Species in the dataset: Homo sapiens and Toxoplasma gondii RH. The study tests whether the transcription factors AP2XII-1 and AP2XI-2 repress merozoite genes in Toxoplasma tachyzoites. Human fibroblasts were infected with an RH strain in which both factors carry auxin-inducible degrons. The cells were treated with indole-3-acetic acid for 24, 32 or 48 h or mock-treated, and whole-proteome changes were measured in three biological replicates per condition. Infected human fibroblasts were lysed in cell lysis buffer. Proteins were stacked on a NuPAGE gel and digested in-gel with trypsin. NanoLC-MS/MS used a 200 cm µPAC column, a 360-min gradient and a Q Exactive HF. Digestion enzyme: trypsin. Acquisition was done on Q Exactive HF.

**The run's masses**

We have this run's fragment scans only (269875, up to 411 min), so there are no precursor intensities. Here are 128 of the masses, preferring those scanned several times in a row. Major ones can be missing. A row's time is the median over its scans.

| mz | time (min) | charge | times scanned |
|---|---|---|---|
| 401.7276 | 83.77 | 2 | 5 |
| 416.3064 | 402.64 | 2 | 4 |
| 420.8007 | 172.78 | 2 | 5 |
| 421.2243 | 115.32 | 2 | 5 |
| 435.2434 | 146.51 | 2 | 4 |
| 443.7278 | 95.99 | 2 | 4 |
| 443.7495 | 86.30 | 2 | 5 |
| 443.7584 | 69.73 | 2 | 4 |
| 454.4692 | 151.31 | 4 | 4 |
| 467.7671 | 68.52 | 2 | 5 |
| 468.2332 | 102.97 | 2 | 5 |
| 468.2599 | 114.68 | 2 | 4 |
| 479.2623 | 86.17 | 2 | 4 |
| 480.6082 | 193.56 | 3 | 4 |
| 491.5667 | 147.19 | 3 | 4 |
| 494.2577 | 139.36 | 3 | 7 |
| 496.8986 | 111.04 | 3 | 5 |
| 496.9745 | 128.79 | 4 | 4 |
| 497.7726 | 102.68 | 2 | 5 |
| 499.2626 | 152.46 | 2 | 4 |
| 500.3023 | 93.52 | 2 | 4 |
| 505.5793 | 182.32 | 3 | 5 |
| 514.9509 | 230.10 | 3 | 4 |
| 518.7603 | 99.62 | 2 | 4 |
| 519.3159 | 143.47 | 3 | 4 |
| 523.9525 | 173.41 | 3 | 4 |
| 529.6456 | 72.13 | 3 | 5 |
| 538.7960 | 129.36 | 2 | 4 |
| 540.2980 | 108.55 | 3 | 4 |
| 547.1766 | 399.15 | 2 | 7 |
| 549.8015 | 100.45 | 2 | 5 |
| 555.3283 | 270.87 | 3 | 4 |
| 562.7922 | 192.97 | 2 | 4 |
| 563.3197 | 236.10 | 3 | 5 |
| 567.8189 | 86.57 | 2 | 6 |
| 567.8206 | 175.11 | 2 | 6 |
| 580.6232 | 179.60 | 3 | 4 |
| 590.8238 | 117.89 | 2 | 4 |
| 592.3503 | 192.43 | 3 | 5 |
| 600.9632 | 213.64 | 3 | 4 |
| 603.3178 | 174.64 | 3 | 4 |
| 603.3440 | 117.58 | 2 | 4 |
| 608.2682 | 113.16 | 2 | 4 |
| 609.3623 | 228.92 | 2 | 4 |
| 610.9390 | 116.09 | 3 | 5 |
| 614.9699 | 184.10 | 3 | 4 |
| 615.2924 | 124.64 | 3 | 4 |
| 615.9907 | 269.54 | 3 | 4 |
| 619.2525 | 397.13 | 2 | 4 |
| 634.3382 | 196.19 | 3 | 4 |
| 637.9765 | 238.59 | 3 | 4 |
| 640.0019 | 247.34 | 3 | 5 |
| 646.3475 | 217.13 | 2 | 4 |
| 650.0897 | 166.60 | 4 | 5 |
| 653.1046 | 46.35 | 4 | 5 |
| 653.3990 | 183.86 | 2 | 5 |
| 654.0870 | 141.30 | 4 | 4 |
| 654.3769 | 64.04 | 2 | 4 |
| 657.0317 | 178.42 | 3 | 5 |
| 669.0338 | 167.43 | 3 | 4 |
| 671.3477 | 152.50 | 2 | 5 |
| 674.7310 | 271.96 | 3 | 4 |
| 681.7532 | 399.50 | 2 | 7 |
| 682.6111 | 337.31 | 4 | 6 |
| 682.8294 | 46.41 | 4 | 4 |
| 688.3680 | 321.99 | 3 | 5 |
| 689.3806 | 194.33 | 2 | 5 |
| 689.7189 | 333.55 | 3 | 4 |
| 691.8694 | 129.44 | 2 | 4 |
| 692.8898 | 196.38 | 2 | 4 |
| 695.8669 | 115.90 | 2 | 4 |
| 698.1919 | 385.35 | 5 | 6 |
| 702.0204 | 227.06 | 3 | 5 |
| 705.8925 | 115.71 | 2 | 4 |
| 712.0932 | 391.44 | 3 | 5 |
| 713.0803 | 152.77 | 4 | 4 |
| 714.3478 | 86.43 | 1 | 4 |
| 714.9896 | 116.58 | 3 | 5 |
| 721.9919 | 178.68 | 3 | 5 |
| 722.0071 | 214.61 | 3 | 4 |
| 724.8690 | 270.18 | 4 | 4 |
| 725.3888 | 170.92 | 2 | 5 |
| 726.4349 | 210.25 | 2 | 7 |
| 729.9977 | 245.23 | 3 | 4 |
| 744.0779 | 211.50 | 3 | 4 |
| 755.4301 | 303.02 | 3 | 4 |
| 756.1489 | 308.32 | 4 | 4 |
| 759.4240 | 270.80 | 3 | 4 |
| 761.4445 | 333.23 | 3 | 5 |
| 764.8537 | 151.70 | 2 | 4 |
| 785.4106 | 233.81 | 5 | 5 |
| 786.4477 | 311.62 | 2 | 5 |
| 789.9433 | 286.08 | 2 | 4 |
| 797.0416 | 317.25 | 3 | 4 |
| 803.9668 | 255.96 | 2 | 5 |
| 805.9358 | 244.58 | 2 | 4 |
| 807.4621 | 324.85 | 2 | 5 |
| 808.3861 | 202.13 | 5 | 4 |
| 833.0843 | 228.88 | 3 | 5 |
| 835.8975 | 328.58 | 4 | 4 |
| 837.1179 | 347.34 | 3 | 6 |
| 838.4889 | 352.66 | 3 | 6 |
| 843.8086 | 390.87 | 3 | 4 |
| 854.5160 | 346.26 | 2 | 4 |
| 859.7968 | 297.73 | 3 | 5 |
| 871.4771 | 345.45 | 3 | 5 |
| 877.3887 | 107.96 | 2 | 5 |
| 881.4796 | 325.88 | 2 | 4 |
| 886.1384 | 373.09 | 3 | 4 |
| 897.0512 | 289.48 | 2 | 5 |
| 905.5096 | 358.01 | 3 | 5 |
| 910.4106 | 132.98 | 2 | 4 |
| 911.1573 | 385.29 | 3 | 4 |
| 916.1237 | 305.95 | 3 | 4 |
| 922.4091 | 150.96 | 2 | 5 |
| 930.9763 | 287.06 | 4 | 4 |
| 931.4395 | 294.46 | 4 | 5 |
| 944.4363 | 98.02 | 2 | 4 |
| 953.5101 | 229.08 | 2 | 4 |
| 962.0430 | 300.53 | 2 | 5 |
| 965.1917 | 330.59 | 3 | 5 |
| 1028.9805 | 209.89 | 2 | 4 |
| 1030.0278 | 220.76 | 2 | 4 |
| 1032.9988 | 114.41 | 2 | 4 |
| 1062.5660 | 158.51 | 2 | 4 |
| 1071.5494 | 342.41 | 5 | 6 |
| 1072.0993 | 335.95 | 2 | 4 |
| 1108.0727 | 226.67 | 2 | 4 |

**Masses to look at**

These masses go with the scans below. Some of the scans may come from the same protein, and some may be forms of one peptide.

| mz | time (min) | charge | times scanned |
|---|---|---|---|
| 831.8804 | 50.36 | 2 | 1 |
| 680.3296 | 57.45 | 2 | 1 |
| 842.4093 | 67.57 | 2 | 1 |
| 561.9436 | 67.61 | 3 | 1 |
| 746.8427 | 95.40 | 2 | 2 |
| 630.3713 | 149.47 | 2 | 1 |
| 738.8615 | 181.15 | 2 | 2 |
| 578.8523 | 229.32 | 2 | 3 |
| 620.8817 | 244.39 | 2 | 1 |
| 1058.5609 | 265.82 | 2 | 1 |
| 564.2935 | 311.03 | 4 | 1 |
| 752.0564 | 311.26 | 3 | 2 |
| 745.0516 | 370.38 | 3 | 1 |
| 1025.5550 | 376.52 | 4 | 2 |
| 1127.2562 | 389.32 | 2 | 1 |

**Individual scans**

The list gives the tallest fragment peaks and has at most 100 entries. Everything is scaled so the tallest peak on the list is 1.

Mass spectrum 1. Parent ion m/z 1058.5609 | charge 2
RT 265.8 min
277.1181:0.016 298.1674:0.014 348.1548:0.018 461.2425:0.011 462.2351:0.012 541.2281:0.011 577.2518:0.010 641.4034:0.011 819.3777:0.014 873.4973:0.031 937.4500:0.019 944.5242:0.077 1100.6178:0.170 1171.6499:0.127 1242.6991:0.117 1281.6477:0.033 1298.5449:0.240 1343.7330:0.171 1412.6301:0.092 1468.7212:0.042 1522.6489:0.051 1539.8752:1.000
Proposed sequence: SSDSSLPVTAAGVAAWQLVTR, probability 90%
Explained peaks:
577.2518 → b6
873.4973 → y7
944.5242 → y8
1100.6178 → y10
1171.6499 → y11
1242.6991 → y12
1343.7330 → y13
1539.8752 → y15

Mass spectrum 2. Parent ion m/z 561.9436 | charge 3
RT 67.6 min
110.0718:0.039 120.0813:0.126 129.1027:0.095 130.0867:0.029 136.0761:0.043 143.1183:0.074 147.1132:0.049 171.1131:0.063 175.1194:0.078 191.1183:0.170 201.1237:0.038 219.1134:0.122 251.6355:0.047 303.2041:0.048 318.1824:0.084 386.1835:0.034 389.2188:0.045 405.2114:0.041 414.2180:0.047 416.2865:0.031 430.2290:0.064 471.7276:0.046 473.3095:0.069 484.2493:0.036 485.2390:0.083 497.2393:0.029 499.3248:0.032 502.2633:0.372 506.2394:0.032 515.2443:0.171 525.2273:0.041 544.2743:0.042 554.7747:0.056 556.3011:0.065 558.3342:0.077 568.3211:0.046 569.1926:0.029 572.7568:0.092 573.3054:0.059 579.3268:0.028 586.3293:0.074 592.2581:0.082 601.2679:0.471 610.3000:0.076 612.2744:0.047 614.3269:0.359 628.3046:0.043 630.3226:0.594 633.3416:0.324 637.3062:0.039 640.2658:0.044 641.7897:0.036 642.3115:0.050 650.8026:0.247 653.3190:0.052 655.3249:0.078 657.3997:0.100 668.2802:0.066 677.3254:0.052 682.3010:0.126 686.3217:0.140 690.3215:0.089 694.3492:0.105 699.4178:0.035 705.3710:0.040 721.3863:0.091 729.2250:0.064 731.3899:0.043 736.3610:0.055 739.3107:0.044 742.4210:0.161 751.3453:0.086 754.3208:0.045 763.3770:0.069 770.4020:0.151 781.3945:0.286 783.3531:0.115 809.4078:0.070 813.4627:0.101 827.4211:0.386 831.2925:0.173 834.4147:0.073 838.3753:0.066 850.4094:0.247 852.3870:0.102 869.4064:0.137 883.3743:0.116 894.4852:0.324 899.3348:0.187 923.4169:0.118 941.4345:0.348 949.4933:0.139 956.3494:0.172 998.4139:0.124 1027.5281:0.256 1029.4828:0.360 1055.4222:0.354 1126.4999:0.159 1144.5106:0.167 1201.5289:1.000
Proposed sequence: GLASHLDSC[Carbamidomethyl]LGAPTER, probability 99%
Explained peaks:
110.0718 → immonium H
143.1183 → a2
171.1131 → b2
175.1194 → y1
251.6355 → y4++
405.2114 → y3
484.2493 → y4-H2O
485.2390 → y4-NH3
502.2633 → y4
573.3054 → y5
579.3268 → b6
630.3226 → y6
694.3492 → b7
763.3770 → b8-H2O

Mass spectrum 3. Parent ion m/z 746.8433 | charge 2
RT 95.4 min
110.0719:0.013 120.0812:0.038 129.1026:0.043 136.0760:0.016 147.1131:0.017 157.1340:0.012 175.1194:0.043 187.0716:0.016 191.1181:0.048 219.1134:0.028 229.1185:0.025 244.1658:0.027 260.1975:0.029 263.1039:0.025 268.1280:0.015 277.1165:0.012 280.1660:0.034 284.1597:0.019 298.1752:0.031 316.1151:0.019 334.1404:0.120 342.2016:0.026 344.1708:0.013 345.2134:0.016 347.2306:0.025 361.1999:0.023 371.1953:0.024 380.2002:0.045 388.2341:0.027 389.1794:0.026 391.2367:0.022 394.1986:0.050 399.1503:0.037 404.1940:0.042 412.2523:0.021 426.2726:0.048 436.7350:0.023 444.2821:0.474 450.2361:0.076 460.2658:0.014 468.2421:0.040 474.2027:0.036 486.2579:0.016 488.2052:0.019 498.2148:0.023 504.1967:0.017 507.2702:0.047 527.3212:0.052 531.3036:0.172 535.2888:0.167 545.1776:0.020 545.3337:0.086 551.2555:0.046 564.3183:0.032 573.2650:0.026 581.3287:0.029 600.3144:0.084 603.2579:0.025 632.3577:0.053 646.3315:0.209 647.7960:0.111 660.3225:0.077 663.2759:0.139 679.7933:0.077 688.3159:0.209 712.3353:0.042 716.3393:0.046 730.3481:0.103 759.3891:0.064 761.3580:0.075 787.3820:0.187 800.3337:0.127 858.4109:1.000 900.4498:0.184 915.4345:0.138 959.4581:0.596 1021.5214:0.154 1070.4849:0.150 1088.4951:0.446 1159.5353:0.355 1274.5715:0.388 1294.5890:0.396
Proposed sequence: AFDAETPDDAVWR, probability 99%
Explained peaks:
120.0812 → immonium F
175.1194 → y1
187.0716 → DA internal
191.1181 → a2
219.1134 → b2
263.1039 → FD internal
316.1151 → DAE internal
334.1404 → b3
344.1708 → y2-NH3
361.1999 → y2
399.1503 → PDDA internal
460.2658 → y3
531.3036 → y4
646.3315 → y5
761.3580 → y6
858.4109 → y7
959.4581 → y8
1070.4849 → y9-H2O
1088.4951 → y9
1159.5353 → y10
1274.5715 → y11

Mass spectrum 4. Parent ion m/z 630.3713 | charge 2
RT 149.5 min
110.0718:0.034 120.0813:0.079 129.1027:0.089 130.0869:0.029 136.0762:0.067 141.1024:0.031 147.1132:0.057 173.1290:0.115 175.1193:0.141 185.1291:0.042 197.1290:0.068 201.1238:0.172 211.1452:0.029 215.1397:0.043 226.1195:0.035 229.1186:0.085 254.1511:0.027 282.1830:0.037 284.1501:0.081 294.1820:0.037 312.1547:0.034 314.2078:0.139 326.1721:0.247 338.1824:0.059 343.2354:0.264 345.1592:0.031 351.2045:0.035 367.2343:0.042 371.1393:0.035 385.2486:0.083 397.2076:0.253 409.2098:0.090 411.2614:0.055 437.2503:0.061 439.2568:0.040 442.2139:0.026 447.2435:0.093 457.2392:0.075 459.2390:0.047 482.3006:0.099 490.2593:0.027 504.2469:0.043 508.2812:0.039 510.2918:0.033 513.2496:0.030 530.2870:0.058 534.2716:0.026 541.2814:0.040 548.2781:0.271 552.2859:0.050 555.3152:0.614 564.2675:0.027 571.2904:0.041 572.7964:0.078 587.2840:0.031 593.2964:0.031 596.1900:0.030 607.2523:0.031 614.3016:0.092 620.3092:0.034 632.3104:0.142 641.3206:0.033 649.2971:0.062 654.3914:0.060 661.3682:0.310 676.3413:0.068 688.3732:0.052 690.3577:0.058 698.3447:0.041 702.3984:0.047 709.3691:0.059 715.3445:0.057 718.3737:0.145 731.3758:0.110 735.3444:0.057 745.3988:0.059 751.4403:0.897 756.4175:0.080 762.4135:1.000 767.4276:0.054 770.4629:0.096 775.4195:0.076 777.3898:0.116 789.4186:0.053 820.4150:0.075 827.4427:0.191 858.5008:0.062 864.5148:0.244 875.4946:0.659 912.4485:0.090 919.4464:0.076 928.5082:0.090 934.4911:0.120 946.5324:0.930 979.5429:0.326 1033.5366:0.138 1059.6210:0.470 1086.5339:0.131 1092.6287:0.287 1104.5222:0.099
Proposed sequence: SLLALTLTSQGR, probability 99%
Explained peaks:
173.1290 → a2
175.1193 → y1
201.1238 → b2
314.2078 → b3
367.2343 → b4-H2O
385.2486 → b4
548.2781 → y5
661.3682 → y6
762.4135 → y7
875.4946 → y8
946.5324 → y9
1059.6210 → y10
Probable co-eluting peptide: APLDIPVPDPVK, 2+, precursor 630.87. Ions: y1 147.1132, b3 282.1830, y3 343.2354, b4 397.2076, b5 510.2918, y5 555.3152, y7 751.4403, y8 864.5148, y9 979.5429, y10 1092.6287

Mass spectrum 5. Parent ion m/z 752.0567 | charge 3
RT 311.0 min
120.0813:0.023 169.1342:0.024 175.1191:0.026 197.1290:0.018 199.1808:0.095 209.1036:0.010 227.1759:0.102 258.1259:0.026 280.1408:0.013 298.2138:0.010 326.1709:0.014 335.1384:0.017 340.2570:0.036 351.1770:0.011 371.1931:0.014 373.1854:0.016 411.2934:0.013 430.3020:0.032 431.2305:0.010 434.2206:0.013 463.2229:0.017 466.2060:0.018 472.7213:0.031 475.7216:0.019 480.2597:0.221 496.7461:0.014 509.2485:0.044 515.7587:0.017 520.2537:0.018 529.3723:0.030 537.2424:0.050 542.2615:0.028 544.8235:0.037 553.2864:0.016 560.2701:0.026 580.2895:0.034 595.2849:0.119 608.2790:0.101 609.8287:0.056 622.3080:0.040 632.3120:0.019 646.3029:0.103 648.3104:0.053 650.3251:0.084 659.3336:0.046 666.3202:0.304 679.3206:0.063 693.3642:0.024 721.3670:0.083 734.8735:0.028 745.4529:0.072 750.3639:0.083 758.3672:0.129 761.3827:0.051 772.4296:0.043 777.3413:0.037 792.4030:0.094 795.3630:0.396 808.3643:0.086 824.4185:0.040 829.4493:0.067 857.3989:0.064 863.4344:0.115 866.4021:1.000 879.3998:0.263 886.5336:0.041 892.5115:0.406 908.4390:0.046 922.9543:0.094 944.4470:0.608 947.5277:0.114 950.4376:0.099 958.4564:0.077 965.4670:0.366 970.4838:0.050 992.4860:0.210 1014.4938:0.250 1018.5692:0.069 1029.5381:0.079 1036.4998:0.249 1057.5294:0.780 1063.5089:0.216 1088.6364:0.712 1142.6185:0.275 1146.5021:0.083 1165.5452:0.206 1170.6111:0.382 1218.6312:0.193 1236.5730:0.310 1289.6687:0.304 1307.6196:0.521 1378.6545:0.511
Proposed sequence: LLLAGEAAHAAAEAVAEADSFAR, probability 99%
Explained peaks:
120.0813 → immonium F
175.1191 → y1
199.1808 → a2
209.1036 → AH internal
227.1759 → b2
280.1408 → AAH internal
298.2138 → LLA internal
340.2570 → b3
351.1770 → AAHA internal
371.1931 → LAGE internal
411.2934 → b4
463.2229 → y4-NH3
480.2597 → y4
595.2849 → y5
609.8287 → b13++
648.3104 → y6-H2O
666.3202 → y6
758.3672 → y15++
777.3413 → y7-H2O
795.3630 → y7
866.4021 → y8
947.5277 → b10
965.4670 → y9
1014.4938 → y21++
1018.5692 → b11
1036.4998 → y10
1165.5452 → y11
1218.6312 → b13
1236.5730 → y12
1289.6687 → b14
1307.6196 → y13
1378.6545 → y14

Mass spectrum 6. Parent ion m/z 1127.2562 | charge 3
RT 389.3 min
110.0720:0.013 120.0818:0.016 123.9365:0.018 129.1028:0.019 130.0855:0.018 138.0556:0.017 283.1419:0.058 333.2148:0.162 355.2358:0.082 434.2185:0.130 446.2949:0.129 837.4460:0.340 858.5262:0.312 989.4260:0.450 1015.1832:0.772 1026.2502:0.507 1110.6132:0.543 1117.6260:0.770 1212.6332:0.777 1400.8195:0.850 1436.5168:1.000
Proposed sequence: VGALSSTAFVLAGEGEEETQATQELVEALLSVK at M+3, probability 60%; or something else, probability 40%
Explained peaks:
120.0818 → immonium F
129.1028 → a2
130.0855 → y1-NH3
333.2148 → y3
446.2949 → y4
858.5262 → y8
1117.6260 → b12
1400.8195 → y13

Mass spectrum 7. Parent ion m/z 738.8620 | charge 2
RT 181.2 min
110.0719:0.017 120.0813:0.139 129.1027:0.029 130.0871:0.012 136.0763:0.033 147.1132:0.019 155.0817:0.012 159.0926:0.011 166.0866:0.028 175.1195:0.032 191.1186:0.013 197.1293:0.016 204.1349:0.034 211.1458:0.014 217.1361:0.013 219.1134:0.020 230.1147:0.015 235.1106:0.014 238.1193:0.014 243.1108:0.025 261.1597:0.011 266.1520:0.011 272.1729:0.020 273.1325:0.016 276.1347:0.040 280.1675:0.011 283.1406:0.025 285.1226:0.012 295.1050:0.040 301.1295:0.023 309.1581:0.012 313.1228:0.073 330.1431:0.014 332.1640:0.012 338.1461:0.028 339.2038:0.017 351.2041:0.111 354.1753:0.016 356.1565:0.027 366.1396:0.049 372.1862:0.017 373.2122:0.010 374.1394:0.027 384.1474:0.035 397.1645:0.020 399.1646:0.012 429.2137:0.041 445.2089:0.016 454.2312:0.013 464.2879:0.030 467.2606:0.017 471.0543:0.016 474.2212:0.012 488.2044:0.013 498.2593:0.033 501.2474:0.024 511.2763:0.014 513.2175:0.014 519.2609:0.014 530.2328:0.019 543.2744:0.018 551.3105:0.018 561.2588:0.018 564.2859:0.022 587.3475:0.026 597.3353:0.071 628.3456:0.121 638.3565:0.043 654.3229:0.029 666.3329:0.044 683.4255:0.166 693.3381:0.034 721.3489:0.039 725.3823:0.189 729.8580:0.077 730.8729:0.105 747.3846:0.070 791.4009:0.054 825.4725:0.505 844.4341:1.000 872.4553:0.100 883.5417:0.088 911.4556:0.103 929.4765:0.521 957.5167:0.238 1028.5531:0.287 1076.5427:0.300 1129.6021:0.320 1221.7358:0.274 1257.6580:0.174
Proposed sequence: QNSAFGFSSSIFGK, probability 50%; or QNSAFGFSSSLFGK, probability 50%
Explained peaks for the first candidate:
120.0813 → immonium F
129.1027 → y1-H2O
130.0871 → y1-NH3
147.1132 → y1
204.1349 → y2
243.1108 → b2
276.1347 → AFG internal
330.1431 → b3
351.2041 → y3
464.2879 → y4
530.2328 → b5-H2O
638.3565 → y6
725.3823 → y7
729.8580 → p-H2O++
872.4553 → y8
911.4556 → y9-H2O
929.4765 → y9
1076.5427 → y10

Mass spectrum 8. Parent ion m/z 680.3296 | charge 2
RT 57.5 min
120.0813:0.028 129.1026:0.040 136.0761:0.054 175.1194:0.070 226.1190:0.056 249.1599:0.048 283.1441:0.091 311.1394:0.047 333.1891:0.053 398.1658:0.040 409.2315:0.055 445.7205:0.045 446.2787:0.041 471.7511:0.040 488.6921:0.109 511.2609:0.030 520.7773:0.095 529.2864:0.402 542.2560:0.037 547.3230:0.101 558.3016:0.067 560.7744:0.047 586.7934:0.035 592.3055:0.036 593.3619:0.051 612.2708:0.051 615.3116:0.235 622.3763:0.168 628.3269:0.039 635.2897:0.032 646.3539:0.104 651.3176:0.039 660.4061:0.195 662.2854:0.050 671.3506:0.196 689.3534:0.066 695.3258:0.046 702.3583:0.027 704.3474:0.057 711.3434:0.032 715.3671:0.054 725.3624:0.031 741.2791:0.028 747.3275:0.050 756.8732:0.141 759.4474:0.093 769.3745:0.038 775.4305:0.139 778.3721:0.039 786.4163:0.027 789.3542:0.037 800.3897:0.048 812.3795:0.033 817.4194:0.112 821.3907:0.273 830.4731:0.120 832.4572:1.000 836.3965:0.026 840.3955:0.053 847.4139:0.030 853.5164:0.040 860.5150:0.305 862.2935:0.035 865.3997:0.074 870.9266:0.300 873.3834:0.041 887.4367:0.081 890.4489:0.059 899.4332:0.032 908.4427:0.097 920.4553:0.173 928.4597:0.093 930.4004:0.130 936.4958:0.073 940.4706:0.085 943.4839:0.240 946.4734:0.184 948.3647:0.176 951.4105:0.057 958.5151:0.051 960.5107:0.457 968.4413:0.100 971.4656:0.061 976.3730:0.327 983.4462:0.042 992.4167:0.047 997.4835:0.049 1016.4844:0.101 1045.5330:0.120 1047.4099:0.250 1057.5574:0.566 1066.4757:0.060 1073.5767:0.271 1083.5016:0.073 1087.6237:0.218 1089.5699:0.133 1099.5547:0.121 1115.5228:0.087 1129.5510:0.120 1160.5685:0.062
Proposed sequence: GEDPQGDLTLASR at M+1, probability 99%
Explained peaks:
175.1194 → y1
333.1891 → y3
398.1658 → DPQG internal
446.2787 → y4
471.7511 → y9-H2O++
520.7773 → y10-NH3++
529.2864 → y10++
547.3230 → y5
586.7934 → y11++
651.3176 → y12++
660.4061 → y6
775.4305 → y7
832.4572 → y8
943.4839 → y9-NH3
960.5107 → y9
1057.5574 → y10

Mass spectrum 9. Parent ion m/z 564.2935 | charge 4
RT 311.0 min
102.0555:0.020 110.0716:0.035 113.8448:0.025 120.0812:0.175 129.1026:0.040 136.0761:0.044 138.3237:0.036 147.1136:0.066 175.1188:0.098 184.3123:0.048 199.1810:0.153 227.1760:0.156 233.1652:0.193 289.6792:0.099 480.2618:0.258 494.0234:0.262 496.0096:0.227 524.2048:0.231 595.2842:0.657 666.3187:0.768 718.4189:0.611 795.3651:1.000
The same neutral mass as scan 5, in a different charge state and at about the same time. The peaks in common include that scan's b2, y1, y4, y5, y6 and y7.
Proposed sequence: LLLAGEAAHAAAEAVAEADSFAR, probability 90%
Explained peaks:
102.0555 → immonium E
110.0716 → immonium H
120.0812 → immonium F
175.1188 → y1
199.1810 → a2
227.1760 → b2
480.2618 → y4
595.2842 → y5
666.3187 → y6
795.3651 → y7

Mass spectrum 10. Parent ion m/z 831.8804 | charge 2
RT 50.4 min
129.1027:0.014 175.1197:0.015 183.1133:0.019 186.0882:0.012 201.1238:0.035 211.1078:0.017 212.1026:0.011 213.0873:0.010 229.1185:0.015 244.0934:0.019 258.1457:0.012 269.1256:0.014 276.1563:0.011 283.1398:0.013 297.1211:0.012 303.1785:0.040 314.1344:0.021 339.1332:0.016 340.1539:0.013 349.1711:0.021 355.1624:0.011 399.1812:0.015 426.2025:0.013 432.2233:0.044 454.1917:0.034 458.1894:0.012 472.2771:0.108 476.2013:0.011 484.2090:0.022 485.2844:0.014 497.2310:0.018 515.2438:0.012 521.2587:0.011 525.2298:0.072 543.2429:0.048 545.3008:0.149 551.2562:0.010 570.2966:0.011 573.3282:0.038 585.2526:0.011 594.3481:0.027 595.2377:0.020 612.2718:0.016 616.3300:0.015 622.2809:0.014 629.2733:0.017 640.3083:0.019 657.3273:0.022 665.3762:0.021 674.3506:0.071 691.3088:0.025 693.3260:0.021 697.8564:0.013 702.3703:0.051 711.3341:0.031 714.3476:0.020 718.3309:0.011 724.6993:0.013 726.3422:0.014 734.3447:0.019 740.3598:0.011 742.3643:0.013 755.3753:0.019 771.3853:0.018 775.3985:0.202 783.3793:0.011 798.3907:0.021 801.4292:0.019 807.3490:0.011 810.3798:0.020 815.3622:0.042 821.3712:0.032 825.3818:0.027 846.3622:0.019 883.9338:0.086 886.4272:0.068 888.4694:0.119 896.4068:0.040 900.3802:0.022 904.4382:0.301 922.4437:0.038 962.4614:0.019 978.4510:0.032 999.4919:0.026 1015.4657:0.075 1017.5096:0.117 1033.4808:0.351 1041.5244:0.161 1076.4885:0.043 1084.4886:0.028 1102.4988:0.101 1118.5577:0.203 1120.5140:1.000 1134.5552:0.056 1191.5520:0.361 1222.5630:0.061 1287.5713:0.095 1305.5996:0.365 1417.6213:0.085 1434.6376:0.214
Proposed sequence: EVENASEETELEQR, probability 99%
Explained peaks:
175.1197 → y1
186.0882 → NA internal
201.1238 → a2
211.1078 → b2-H2O
229.1185 → b2
244.0934 → EN internal
303.1785 → y2
340.1539 → b3-H2O
432.2233 → y3
454.1917 → b4-H2O
515.2438 → a5
525.2298 → b5-H2O
543.2429 → b5
545.3008 → y4
612.2718 → b6-H2O
657.3273 → y5-NH3
674.3506 → y5
775.3985 → y6
886.4272 → y7-H2O
904.4382 → y7
1015.4657 → y8-H2O
1033.4808 → y8
1102.4988 → y9-H2O
1120.5140 → y9
1191.5520 → y10
1287.5713 → y11-H2O
1305.5996 → y11
1417.6213 → y12-NH3
1434.6376 → y12

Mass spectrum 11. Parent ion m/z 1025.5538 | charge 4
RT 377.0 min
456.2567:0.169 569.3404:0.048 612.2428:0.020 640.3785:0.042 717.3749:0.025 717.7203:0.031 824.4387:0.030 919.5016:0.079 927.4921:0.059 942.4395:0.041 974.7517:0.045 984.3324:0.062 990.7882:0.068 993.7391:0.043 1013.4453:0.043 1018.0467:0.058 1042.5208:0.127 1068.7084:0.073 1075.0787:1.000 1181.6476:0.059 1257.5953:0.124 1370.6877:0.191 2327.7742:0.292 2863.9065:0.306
Proposed sequence: VGTDFFLPHASTLIHATLLNPLLVSALSQDASEALPSPR, probability 60%; or something else, probability 40%
Explained peaks:
456.2567 → y4
569.3404 → y5
640.3785 → y6
927.4921 → y9
1018.0467 → b19++
1042.5208 → y10
1075.0787 → b20++
1257.5953 → y12
1370.6877 → y13

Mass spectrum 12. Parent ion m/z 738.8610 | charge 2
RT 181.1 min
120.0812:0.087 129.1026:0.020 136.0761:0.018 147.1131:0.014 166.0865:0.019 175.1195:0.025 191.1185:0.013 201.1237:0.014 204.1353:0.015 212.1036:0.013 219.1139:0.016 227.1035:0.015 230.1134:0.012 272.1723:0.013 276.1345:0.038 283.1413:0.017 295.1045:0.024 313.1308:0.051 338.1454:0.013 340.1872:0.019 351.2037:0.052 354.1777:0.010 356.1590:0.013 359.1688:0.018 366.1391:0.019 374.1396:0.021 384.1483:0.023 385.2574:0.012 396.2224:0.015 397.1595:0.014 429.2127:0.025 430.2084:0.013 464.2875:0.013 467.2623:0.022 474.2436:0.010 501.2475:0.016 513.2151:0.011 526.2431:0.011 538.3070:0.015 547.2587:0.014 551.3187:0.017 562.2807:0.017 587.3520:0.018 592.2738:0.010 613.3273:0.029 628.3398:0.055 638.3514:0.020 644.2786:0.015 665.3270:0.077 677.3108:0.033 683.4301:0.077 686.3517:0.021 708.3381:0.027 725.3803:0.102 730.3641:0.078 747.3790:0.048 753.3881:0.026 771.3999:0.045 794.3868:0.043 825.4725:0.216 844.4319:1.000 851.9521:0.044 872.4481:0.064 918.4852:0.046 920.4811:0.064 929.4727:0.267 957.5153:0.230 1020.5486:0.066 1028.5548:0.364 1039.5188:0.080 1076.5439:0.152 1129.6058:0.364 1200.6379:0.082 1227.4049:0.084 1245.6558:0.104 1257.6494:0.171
Proposed sequence: QNSAFGFSSSIFGK, probability 50%; or QNSAFGFSSSLFGK, probability 50%
Explained peaks for the first candidate:
120.0812 → immonium F
129.1026 → y1-H2O
147.1131 → y1
204.1353 → y2
351.2037 → y3
384.1483 → b4-NH3
464.2875 → y4
551.3187 → y5
638.3514 → y6
725.3803 → y7
872.4481 → y8
929.4727 → y9
1076.5439 → y10

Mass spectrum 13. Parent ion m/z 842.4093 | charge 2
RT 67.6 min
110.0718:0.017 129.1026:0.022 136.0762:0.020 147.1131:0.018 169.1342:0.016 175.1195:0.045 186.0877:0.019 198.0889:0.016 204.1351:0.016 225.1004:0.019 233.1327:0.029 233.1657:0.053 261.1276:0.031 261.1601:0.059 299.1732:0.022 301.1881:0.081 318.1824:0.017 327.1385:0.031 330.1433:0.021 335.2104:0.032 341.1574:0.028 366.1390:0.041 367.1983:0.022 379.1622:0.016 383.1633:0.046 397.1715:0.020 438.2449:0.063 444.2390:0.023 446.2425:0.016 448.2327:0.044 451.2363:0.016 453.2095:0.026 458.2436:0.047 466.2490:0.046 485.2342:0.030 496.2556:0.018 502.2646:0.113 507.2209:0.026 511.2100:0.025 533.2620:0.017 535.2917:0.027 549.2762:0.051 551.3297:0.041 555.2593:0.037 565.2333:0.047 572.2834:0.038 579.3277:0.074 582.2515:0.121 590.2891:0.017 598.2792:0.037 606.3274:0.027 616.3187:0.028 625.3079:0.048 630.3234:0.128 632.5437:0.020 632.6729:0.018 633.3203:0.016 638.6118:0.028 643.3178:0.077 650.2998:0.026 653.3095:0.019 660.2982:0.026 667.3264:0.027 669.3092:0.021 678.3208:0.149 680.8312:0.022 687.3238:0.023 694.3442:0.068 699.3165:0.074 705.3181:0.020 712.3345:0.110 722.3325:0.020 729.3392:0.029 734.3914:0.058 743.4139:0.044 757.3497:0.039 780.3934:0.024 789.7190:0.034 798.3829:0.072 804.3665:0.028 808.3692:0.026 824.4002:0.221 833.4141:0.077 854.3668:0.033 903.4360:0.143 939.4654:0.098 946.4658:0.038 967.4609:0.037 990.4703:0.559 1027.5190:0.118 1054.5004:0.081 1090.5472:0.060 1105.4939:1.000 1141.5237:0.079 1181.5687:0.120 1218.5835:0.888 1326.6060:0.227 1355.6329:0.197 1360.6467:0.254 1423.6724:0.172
The same neutral mass as scan 2, in a different charge state and at about the same time. The peaks in common include that scan's b6, b7, y1, y4 and y6.
Proposed sequence: GLASHLDSC[Carbamidomethyl]LGAPTER, probability 99%
Explained peaks:
110.0718 → immonium H
175.1195 → y1
225.1004 → SH internal
438.2449 → a5
448.2327 → b5-H2O
453.2095 → SHLD internal
466.2490 → b5
485.2342 → y4-NH3
502.2646 → y4
551.3297 → a6
579.3277 → b6
630.3234 → y6
669.3092 → y12-H2O++
678.3208 → y12++
694.3442 → b7
743.4139 → y7
757.3497 → y14++
833.4141 → p-H2O++
903.4360 → y8
990.4703 → y9
1054.5004 → b10
1105.4939 → y10
1218.5835 → y11
1355.6329 → y12
Probable co-eluting peptide: VYPGGASDLNYPYNR, 2+, precursor 843.40. Ions: y4 549.2762, y7 939.4654, y9 1141.5237, y12 1326.6060, y13 1423.6724

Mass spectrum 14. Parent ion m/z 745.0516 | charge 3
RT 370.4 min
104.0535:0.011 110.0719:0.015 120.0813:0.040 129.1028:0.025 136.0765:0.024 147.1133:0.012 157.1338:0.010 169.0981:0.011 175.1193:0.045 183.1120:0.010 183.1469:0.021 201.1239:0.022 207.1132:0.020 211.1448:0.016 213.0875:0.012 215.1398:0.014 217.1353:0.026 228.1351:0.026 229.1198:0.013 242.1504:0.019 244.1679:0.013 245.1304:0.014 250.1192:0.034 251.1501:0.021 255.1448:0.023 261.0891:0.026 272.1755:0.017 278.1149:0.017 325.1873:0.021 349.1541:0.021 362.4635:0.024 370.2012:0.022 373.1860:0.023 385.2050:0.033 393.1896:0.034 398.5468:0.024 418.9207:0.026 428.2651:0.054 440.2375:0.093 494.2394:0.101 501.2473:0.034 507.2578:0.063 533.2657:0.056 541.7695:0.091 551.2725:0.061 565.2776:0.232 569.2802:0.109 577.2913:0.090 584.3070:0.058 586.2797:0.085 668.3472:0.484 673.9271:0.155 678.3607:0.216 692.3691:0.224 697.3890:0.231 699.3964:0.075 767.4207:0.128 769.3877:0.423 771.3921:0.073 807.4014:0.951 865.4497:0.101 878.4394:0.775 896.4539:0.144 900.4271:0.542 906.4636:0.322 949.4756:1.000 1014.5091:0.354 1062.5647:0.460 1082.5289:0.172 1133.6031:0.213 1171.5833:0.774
Proposed sequence: ERPAVDTMLSALAAELATSMR, probability 99%
Explained peaks:
104.0535 → immonium M
169.0981 → PA internal
175.1193 → y1
183.1120 → LS-H2O internal
201.1239 → LS internal
217.1353 → ML-CO internal
245.1304 → ML internal
393.1896 → y3
494.2394 → y4
507.2578 → b9++
541.7695 → b10-H2O++
565.2776 → y5
577.2913 → b11-H2O++
668.3472 → b6
678.3607 → y6
769.3877 → b7
807.4014 → y7
878.4394 → y8
900.4271 → b8
949.4756 → y9
1062.5647 → y10
1082.5289 → b10-H2O
1133.6031 → y11
1171.5833 → b11

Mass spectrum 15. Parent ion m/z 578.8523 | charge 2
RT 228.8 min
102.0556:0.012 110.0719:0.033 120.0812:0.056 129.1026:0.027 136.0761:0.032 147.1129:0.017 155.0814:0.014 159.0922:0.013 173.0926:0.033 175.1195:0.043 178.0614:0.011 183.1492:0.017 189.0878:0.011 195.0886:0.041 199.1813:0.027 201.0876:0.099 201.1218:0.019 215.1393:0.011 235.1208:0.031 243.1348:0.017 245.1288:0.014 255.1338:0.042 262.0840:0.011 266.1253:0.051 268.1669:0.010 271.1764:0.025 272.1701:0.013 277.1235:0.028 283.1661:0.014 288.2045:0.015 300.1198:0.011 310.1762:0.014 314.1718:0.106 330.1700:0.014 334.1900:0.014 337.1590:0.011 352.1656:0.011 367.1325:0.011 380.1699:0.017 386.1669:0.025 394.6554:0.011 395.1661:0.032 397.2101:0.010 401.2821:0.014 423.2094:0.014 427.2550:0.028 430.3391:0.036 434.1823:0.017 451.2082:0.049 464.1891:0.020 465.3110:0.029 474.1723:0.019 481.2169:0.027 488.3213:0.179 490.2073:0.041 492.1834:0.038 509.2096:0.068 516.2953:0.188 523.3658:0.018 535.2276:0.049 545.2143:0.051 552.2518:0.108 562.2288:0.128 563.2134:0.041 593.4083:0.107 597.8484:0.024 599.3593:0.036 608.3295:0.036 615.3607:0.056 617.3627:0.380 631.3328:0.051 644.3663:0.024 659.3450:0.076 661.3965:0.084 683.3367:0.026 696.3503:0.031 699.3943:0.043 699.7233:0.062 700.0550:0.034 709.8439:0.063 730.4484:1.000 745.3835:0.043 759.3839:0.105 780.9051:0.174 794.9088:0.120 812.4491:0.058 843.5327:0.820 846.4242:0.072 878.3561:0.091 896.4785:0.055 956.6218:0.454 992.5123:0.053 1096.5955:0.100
Proposed sequence: AELLLESIIR, probability 99%
Explained peaks:
102.0556 → immonium E
173.0926 → a2
175.1195 → y1
201.0876 → b2
201.1218 → SI internal
215.1393 → EL-CO internal
243.1348 → EL internal
271.1764 → y2-NH3
288.2045 → y2
314.1718 → b3
427.2550 → b4
488.3213 → y4
599.3593 → y5-H2O
617.3627 → y5
730.4484 → y6
843.5327 → y7
956.6218 → y8

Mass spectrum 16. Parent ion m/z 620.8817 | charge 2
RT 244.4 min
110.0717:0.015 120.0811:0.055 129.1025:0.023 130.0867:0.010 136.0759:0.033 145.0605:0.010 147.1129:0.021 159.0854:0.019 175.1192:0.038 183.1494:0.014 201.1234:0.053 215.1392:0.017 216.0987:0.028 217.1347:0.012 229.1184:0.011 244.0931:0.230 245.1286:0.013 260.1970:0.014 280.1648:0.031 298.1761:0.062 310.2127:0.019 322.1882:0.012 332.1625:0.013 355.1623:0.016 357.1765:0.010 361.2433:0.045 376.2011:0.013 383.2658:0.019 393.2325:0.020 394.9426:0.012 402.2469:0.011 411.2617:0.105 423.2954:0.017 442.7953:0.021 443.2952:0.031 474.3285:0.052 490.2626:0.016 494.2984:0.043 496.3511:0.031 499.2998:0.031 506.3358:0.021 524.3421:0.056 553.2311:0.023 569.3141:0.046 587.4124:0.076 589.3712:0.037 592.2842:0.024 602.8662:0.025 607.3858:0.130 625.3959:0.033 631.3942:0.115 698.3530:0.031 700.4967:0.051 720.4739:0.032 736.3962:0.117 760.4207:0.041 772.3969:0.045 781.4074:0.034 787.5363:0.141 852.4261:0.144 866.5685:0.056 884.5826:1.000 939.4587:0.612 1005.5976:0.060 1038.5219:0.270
Proposed sequence: DGALPSILLTLK, probability 99%
Explained peaks:
129.1025 → y1-H2O
130.0867 → y1-NH3
145.0605 → a2
147.1129 → y1
216.0987 → a3
244.0931 → b3
260.1970 → y2
280.1648 → LPS-H2O internal
298.1761 → LPS internal
357.1765 → b4
361.2433 → y3
411.2617 → LPSI internal
442.7953 → y8++
474.3285 → y4
524.3421 → PSILL internal
587.4124 → y5
625.3959 → PSILLT internal
700.4967 → y6
787.5363 → y7
866.5685 → y8-H2O
884.5826 → y8

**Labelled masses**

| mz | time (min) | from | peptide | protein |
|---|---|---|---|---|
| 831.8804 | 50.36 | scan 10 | EVENASEETELEQR | HEAT repeat-containing protein 1 (A0A7J6JY25) |
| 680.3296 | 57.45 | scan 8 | GEDPQGDLTLASR at M+1 | HEAT repeat-containing protein 1 (A0A7J6JY25) |
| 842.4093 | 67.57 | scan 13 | GLASHLDSC[Carbamidomethyl]LGAPTER | HEAT repeat-containing protein 1 (A0A7J6JY25) |
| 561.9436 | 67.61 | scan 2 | GLASHLDSC[Carbamidomethyl]LGAPTER | HEAT repeat-containing protein 1 (A0A7J6JY25) |
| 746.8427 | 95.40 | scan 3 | AFDAETPDDAVWR | HEAT repeat-containing protein 1 (A0A7J6JY25) |
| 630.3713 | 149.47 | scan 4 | SLLALTLTSQGR | HEAT repeat-containing protein 1 (A0A7J6JY25) |
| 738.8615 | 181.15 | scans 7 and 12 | QNSAFGFSSSIFGK (I or L uncertain) | HEAT repeat-containing protein 1 (A0A7J6JY25) |
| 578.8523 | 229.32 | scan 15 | AELLLESIIR | HEAT repeat-containing protein 1 (A0A7J6JY25) |
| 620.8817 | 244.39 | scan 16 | DGALPSILLTLK | HEAT repeat-containing protein 1 (A0A7J6JY25) |
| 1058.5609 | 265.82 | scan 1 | SSDSSLPVTAAGVAAWQLVTR | HEAT repeat-containing protein 1 (A0A7J6JY25) |
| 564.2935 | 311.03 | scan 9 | LLLAGEAAHAAAEAVAEADSFAR | HEAT repeat-containing protein 1 (A0A7J6JY25) |
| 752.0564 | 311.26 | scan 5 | LLLAGEAAHAAAEAVAEADSFAR | HEAT repeat-containing protein 1 (A0A7J6JY25) |
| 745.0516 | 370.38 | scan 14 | ERPAVDTMLSALAAELATSMR | HEAT repeat-containing protein 1 (A0A7J6JY25) |
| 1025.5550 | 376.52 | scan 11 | VGTDFFLPHASTLIHATLLNPLLVSALSQDASEALPSPR (uncertain) | HEAT repeat-containing protein 1 (A0A7J6JY25), if the peptide is right |
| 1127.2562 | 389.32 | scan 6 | VGALSSTAFVLAGEGEEETQATQELVEALLSVK at M+3 (uncertain) | HEAT repeat-containing protein 1 (A0A7J6JY25), if the peptide is right |

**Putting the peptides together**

- Scans 1, 2, 3, 4, 5, 7, 8, 9, 10, 12, 13, 14, 15 and 16: 11 peptides of HEAT repeat-containing protein 1 (TGRH88_050540, A0A7J6JY25, Toxoplasma gondii). These scans cover residues 2509-2522, 2534-2543, 2587-2599, 2647-2669, 2689-2704, 2764-2784, 2799-2810, 2845-2856, 3059-3072 and 3088-3121 of its 3738 residues. Scans 6 and 11 may belong here too.